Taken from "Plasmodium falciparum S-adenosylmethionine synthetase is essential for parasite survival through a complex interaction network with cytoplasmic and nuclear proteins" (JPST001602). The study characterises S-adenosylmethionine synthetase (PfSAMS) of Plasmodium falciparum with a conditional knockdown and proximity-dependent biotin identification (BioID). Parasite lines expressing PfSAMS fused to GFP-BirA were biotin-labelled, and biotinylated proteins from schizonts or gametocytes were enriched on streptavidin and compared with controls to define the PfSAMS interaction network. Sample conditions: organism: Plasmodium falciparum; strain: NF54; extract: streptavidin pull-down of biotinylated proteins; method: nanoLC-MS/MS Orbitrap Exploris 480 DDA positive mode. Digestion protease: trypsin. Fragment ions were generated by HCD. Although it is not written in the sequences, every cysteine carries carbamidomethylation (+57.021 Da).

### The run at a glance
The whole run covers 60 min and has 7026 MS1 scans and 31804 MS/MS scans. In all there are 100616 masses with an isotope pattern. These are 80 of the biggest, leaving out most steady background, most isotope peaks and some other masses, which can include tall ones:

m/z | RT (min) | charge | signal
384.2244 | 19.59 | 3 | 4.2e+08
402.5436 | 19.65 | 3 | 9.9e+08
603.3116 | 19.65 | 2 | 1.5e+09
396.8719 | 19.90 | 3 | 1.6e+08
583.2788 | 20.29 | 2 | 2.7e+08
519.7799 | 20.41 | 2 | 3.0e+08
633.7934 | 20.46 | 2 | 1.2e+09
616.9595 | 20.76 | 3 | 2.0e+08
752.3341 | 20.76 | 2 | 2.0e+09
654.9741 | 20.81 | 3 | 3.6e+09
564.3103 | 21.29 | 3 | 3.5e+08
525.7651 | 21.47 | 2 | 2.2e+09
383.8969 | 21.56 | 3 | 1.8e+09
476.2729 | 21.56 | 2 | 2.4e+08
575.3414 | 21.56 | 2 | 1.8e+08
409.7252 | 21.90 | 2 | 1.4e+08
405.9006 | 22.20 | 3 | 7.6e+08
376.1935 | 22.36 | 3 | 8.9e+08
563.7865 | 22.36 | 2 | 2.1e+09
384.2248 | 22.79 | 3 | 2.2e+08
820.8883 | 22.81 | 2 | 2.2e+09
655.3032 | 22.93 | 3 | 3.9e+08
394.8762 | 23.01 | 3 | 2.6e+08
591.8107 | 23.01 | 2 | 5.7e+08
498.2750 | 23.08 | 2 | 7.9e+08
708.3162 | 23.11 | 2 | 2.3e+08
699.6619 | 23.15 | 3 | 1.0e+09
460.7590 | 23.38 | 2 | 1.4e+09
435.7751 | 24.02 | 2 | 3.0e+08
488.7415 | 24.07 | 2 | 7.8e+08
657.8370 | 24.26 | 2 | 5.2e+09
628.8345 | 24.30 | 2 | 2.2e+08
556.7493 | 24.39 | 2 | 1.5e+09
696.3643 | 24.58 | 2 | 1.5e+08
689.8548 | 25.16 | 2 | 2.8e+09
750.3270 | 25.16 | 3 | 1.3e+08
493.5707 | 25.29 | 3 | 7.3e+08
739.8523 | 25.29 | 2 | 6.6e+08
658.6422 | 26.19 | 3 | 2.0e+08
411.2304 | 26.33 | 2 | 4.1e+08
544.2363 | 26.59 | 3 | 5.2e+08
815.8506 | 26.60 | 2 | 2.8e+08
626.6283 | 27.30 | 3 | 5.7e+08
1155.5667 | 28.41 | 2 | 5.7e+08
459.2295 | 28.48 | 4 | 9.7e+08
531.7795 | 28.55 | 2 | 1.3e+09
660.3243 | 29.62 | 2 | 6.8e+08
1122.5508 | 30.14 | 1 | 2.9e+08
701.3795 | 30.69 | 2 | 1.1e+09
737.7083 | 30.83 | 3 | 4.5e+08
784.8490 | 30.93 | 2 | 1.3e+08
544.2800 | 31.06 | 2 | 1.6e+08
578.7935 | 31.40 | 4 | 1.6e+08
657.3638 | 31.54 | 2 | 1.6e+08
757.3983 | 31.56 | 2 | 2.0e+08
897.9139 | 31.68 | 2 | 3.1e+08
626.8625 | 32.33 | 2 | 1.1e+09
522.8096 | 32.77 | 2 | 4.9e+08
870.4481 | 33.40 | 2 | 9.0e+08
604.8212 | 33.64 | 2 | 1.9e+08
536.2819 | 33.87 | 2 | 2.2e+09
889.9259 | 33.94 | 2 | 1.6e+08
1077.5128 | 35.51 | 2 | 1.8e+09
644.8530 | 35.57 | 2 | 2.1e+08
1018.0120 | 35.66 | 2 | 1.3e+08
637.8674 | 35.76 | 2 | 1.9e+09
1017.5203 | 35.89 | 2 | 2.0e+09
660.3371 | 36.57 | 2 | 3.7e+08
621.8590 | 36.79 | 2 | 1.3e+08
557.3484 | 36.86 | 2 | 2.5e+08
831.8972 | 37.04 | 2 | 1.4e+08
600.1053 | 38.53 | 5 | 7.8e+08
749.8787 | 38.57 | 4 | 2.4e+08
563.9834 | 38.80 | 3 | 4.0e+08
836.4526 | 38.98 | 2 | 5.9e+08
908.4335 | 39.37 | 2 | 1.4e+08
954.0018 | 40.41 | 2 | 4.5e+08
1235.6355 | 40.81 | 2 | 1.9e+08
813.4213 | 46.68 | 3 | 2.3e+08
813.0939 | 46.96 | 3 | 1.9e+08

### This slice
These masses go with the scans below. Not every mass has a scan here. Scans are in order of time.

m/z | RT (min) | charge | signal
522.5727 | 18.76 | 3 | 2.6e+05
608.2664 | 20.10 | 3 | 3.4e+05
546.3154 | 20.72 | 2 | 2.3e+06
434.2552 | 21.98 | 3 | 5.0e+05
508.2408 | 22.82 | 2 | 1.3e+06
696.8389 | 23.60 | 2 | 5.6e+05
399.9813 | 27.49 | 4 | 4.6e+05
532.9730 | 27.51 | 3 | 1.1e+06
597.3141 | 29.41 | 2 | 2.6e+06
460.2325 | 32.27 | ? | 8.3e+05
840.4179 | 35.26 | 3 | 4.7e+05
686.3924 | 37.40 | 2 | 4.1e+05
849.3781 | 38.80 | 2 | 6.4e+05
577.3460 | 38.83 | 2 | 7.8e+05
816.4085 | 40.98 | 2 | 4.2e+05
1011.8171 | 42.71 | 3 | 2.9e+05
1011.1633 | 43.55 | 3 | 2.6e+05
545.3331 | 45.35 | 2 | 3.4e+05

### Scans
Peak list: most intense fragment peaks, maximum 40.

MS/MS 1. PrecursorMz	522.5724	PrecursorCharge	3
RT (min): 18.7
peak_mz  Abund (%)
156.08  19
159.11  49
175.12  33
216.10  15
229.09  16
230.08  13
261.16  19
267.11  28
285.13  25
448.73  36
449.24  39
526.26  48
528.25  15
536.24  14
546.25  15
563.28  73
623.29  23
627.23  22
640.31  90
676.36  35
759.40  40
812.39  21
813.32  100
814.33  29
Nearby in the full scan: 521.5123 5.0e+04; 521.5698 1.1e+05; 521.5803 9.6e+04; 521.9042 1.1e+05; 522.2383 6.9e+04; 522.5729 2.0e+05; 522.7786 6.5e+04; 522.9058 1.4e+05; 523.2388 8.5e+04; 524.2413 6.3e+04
Peak annotations:
ion	m/z
a2	159.11
y1	175.12
int ND	230.08
int EH	267.11
y4	526.26
y5-NH3	623.29
y5	640.31
b7	813.32
Candidates: {"SVEHMNDINSTYR": 0.85}

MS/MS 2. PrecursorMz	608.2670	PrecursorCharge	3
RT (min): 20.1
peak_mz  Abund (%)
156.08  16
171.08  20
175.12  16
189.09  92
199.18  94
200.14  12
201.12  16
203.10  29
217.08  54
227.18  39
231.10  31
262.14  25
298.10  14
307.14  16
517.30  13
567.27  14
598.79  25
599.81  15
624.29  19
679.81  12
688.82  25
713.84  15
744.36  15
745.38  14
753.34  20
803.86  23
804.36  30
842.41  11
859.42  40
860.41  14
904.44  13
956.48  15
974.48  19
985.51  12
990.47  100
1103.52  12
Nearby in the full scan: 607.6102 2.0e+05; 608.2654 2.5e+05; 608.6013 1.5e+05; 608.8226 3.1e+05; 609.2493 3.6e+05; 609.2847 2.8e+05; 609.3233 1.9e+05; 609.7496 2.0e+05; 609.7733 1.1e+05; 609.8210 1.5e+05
Peak annotations:
ion	m/z
a2	189.09
b2	217.08
y2	262.14
y10 2+	624.29
y11-H2O 2+	679.81
y11 2+	688.82
y12 2+	753.34
y13 2+	803.86
y13 2+ M+1	804.36
y7	904.44
Candidates: {"SETEEDLDLERDEDK": 0.90}

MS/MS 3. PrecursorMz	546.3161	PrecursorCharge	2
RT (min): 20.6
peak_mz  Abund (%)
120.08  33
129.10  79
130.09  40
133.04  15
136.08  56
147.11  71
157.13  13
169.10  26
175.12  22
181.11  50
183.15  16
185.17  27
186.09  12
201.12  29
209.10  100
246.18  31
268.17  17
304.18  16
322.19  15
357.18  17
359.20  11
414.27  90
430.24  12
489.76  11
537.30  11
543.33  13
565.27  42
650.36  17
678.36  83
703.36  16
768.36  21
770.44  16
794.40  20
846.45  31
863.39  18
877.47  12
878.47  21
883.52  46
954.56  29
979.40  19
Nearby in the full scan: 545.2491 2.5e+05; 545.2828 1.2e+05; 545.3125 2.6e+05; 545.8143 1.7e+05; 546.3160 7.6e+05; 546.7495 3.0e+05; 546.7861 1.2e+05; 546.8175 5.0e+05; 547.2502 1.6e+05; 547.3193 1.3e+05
Peak annotations:
ion	m/z
y1-H2O	129.10
y1-NH3	130.09
y1	147.11
int PA	169.10
a2	181.11
b2	209.10
y2	246.18
int PAV	268.17
b3-H2O	304.18
b3	322.19
int IEN	357.18
y4	414.27
b5	565.27
a6	650.36
b6	678.36
y7	770.44
b8	846.45
y8	883.52
y9	954.56
Candidates: {"HAIENIPAVK": 0.99}

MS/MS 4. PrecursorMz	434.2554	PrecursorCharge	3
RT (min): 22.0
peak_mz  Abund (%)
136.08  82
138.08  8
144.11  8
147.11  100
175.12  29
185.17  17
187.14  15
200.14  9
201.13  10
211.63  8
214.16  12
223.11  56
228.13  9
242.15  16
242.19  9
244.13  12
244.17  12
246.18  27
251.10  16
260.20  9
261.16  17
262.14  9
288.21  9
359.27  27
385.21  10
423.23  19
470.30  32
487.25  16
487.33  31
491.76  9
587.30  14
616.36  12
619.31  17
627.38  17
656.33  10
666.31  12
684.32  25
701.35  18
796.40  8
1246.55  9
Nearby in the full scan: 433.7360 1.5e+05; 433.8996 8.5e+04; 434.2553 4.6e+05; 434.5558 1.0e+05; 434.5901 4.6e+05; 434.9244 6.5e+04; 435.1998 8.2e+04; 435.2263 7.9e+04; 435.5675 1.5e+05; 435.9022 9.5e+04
Peak annotations:
ion	m/z
y1	147.11
b2	242.19
y4 2+	244.17
y2	246.18
y3	359.27
y4-NH3	470.30
y4	487.33
b5	587.30
b6-NH3	684.32
b6	701.35
Candidates: {"IKDTENIQLVK": 0.99}

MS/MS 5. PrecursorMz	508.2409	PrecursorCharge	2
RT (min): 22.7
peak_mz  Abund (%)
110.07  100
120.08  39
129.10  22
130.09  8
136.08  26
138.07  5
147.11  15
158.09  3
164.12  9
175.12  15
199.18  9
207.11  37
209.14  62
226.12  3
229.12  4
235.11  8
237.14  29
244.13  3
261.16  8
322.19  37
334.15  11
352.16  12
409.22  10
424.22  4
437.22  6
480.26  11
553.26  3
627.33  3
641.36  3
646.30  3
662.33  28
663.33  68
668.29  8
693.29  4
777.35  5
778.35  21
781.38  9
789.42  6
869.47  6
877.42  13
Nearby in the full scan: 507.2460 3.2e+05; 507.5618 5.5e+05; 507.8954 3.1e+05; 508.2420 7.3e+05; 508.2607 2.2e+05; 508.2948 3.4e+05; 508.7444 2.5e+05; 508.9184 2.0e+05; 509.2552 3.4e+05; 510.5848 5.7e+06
Peak annotations:
ion	m/z
imm(F)	120.08
y1-H2O	129.10
y1-NH3	130.09
imm(Y)	136.08
y1	147.11
a2	207.11
b2	235.11
y2-NH3	244.13
y2	261.16
y3	424.22
y4	553.26
y5	668.29
y6	781.38
Candidates: {"SFIDEYNK": 0.99}

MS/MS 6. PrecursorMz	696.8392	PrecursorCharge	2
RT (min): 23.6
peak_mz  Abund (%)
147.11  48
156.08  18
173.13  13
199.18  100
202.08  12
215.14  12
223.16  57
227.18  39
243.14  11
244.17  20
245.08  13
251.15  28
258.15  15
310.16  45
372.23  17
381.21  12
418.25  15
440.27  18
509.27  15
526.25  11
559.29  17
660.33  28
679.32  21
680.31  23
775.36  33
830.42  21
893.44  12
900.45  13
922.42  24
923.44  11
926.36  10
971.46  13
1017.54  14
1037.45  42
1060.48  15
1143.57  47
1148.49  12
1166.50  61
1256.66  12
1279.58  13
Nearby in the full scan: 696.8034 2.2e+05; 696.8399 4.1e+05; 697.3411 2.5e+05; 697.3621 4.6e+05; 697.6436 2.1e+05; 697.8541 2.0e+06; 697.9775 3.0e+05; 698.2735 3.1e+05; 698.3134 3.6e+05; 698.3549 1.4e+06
Peak annotations:
ion	m/z
y1	147.11
a2	199.18
int SN	202.08
int LE-CO	215.14
b2	227.18
int LE	243.14
y2	244.17
int ED	245.08
y5	559.29
y6	660.33
y7	775.36
y8	922.42
y9	1037.45
y10-H2O	1148.49
y10	1166.50
y11	1279.58
Candidates: {"ILEDFDTSNNPK": 0.99}

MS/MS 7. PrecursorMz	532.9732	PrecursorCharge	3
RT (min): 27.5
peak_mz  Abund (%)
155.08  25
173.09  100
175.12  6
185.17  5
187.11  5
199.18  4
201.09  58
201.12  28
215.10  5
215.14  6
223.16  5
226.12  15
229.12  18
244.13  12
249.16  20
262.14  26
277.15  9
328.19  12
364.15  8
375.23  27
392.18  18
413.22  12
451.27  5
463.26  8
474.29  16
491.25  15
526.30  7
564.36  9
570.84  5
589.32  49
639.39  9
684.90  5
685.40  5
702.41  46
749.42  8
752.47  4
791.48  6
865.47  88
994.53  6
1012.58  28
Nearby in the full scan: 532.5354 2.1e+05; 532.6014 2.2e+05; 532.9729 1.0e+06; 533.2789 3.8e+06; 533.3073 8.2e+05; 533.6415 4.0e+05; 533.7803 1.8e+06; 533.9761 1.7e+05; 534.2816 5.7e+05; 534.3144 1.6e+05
Peak annotations:
ion	m/z
a2	201.12
b2	229.12
y3	413.22
y4	526.30
y9 2+	570.84
y5	639.39
y11 2+	684.90
y12 2+	749.42
y6	752.47
y8	1012.58
Candidates: {"VELDKPYILIHEK": 0.99}
Looks chimeric with: AEYLDVIDK (2+, m/z 533.28): b2 201.09, y2 262.14, b3 364.15, y3 375.23, y4 474.29, y5 589.32, y6 702.41, y7 865.47

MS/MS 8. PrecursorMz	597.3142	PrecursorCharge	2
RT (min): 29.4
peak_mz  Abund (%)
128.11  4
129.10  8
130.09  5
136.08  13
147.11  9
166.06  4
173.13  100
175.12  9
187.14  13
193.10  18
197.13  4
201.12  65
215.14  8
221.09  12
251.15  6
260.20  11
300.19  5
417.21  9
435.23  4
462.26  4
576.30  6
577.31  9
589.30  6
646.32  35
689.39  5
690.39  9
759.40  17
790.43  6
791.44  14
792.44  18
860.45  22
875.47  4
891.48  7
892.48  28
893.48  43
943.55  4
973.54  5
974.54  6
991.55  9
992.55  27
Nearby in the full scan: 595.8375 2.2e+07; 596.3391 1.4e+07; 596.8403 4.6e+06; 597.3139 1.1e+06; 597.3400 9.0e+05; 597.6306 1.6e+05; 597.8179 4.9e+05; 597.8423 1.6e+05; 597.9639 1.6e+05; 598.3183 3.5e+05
Peak annotations:
ion	m/z
imm(Y)	136.08
y1	175.12
a2	193.10
b2	221.09
b4-H2O	417.21
b4	435.23
y5	589.30
y6	646.32
y7	759.40
y8	860.45
y9	973.54
y9 M+1	974.54
Candidates: {"GYLTIGGIEDR": 0.99}

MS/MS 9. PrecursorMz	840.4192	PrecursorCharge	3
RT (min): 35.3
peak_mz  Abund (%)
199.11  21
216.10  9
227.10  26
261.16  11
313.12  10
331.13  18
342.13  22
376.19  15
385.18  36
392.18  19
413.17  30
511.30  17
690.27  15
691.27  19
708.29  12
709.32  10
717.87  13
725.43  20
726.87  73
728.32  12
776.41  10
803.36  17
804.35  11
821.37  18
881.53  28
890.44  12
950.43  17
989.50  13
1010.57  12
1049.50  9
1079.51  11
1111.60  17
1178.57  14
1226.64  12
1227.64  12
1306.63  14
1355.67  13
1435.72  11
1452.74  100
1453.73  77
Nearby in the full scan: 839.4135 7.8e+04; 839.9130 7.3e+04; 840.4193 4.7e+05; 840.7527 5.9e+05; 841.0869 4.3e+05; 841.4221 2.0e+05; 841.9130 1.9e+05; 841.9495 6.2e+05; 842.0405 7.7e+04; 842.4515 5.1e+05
Peak annotations:
ion	m/z
int PE-CO	199.11
b2	216.10
int PE	227.10
b3-H2O	313.12
b3	331.13
int PED	342.13
int DIF	376.19
int YDI	392.18
b4-NH3	413.17
y4	511.30
b6-H2O	690.27
b6	708.29
y13-H2O 2+	717.87
y6	725.43
y13 2+	726.87
y14 2+	776.41
b7-H2O	803.36
b7-NH3	804.35
b7	821.37
y8	881.53
b8-H2O	950.43
y9	1010.57
b9-H2O	1049.50
b21-NH3 2+	1178.57
y11	1226.64
y11 M+1	1227.64
y12	1355.67
y13-NH3	1435.72
y13	1452.74
Candidates: {"QSDVYDIFVPEDTEGVTLHVQK": 0.99}

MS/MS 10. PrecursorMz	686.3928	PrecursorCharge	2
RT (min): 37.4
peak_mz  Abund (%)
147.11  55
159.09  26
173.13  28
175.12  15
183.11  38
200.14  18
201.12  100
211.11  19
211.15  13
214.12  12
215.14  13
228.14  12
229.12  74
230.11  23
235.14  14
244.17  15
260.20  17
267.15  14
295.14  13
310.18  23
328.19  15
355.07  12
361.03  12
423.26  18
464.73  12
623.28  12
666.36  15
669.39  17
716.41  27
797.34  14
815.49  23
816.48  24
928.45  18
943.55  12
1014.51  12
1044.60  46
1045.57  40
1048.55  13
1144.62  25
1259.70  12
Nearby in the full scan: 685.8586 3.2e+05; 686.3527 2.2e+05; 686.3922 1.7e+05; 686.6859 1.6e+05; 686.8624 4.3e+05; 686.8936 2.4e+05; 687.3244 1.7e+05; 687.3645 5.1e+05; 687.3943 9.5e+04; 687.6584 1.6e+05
Peak annotations:
ion	m/z
y1	147.11
int QV-CO	200.14
a2	201.12
b2-H2O	211.11
int QV	228.14
b2	229.12
int TQ	230.11
y2	260.20
b3-H2O	310.18
b3	328.19
y6	716.41
y7	815.49
y8	943.55
y9	1044.60
Candidates: {"IDVTQVDDLILK": 0.99}

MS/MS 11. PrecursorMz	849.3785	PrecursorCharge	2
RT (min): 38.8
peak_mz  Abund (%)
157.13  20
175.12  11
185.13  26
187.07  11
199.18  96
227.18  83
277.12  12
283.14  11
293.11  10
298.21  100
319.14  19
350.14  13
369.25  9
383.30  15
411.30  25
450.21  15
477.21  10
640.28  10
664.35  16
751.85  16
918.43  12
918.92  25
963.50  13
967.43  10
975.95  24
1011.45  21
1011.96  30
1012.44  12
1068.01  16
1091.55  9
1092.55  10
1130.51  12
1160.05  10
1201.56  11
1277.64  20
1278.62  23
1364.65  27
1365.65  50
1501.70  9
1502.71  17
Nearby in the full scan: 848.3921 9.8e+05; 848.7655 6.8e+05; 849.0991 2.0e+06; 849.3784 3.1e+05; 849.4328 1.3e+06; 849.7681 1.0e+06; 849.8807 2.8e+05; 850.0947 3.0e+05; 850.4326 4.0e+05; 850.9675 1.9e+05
Peak annotations:
ion	m/z
b2	187.07
y2	319.14
b3	350.14
y4	477.21
y5	640.28
y9	1130.51
y10	1201.56
Candidates: {"GEYFAFLETYGTHY": 0.90}

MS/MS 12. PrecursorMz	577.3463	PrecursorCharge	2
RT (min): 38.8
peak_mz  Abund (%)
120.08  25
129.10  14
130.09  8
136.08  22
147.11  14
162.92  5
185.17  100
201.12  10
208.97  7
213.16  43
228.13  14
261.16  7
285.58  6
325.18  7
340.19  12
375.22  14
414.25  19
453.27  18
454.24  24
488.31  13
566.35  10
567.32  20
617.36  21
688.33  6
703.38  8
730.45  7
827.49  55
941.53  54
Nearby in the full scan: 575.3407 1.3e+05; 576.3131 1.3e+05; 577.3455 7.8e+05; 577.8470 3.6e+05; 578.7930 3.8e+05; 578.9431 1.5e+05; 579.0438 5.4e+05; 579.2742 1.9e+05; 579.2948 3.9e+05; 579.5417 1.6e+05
Peak annotations:
ion	m/z
y1-H2O	129.10
y1-NH3	130.09
y1	147.11
a2	185.17
b2	213.16
int IN	228.13
int PLE	340.19
y3	375.22
y7 2+	414.25
int PLEI	453.27
y4	488.31
int PLEII	566.35
y5	617.36
y6	730.45
y7	827.49
y8	941.53
Candidates: {"VINPLEIIDK": 0.99}

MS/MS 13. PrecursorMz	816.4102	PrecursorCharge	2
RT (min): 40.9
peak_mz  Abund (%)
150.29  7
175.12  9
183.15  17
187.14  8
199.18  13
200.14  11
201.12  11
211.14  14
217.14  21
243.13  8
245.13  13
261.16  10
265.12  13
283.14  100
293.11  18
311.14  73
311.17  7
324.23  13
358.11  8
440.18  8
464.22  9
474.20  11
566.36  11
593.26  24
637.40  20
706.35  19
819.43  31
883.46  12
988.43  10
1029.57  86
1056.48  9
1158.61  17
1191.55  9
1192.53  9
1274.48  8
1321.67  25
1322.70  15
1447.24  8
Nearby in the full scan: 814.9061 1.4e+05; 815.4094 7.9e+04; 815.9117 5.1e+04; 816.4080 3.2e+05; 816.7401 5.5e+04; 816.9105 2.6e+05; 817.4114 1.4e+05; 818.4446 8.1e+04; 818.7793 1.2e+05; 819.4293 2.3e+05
Peak annotations:
ion	m/z
int PI-CO	183.15
int PI	211.14
int IE	243.13
int YE-CO	265.12
a2	283.14
int YE	293.11
b2	311.14
int PIL	324.23
int FYE	440.18
y4	464.22
b3	474.20
int PILIE	566.36
y5	593.26
int PILIEA	637.40
y6	706.35
y7	819.43
y9	1029.57
y10	1158.61
y11	1321.67
Candidates: {"YFYEPILIEAMDK": 0.99}

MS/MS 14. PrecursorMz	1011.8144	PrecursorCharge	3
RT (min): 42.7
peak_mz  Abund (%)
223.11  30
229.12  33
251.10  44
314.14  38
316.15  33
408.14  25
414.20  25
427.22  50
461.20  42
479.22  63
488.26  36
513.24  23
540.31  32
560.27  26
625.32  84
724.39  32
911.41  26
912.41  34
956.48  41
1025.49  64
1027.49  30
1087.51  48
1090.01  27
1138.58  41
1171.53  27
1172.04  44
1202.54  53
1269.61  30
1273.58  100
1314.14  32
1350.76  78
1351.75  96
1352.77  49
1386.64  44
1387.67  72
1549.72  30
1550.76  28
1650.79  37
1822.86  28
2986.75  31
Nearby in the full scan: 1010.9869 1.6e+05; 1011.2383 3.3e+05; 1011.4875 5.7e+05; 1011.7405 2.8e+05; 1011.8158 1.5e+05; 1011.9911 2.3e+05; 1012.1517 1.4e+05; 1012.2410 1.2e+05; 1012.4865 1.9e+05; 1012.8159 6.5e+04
Peak annotations:
ion	m/z
a2	223.11
int ID	229.12
b2	251.10
int SID	316.15
int YDE	408.14
int ELGN	414.20
b4-H2O	461.20
b4	479.22
y4	488.26
y5	625.32
y6	724.39
y16 2+	911.41
y8	956.48
y9	1087.51
y19 2+	1090.01
y20 2+	1171.53
y20 2+ M+1	1172.04
y10	1202.54
y11	1273.58
y12	1386.64
y13	1549.72
y14	1650.79
Candidates: {"YSIDLVYDELGNTYIADMTMVHQANR at M+1": 0.99}

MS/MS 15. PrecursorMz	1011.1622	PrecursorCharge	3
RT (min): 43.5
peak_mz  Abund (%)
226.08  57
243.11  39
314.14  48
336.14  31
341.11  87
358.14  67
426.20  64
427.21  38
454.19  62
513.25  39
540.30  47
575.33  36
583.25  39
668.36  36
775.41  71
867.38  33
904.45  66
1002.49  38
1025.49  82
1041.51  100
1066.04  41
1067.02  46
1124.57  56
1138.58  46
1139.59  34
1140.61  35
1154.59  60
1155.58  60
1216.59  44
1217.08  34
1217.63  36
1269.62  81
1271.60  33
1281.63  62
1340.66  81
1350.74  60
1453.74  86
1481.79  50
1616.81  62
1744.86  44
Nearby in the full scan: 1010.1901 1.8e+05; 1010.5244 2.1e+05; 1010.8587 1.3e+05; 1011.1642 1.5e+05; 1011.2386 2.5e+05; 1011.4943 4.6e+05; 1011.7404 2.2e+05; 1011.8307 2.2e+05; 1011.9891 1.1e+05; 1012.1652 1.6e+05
Peak annotations:
ion	m/z
b2-NH3	226.08
b2	243.11
b3-NH3	341.11
b4-NH3	454.19
y4	575.33
y6	775.41
b8-NH3	867.38
y7	904.45
y8	1041.51
y9	1154.59
y20 2+	1216.59
y10	1269.62
y11	1340.66
y12	1453.74
y13	1616.81
y14	1744.86
Candidates: {"QNDLEANVQFQQYLADLHEAETWIR": 0.99}
Looks chimeric with: SPELIGAGDQGIMFGYATDETENYMPLTHHYATLLGK (4+, m/z 1010.99): b4 427.21, b5 540.30, b7 668.36, b11 1025.49, b12 1138.58, y10 1140.61, y12 1350.74, y13 1481.79

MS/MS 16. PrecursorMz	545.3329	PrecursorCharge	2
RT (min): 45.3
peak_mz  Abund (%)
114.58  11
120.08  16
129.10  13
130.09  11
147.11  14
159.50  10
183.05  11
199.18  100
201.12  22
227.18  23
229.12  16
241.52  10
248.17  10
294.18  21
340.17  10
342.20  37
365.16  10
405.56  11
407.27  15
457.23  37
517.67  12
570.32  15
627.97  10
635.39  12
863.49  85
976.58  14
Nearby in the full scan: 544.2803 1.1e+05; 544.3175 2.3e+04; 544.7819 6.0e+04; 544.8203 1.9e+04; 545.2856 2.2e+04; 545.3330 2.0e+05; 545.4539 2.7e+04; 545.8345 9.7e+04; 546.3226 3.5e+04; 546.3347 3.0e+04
Peak annotations:
ion	m/z
imm(F)	120.08
y1-H2O	129.10
y1-NH3	130.09
y1	147.11
a2	199.18
int ID-CO	201.12
b2	227.18
int ID	229.12
y2	294.18
b3	342.20
y3	407.27
int DIID	457.23
y7	863.49
y8	976.58
Candidates: {"IIDIIDIFK": 0.99}

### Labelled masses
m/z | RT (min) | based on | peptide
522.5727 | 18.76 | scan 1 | SVEHMNDINSTYR
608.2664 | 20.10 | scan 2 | SETEEDLDLERDEDK
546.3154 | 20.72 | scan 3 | HAIENIPAVK
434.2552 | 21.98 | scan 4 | IKDTENIQLVK
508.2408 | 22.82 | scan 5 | SFIDEYNK
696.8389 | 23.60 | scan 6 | ILEDFDTSNNPK
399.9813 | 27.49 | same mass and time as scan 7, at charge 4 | VELDKPYILIHEK
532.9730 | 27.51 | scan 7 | VELDKPYILIHEK
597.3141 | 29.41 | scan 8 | GYLTIGGIEDR
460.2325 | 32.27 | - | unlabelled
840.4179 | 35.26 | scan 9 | QSDVYDIFVPEDTEGVTLHVQK
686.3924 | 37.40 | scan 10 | IDVTQVDDLILK
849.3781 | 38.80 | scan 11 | GEYFAFLETYGTHY
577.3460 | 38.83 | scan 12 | VINPLEIIDK
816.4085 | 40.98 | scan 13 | YFYEPILIEAMDK
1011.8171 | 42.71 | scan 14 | YSIDLVYDELGNTYIADMTMVHQANR at M+1
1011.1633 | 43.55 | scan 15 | QNDLEANVQFQQYLADLHEAETWIR
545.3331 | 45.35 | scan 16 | IIDIIDIFK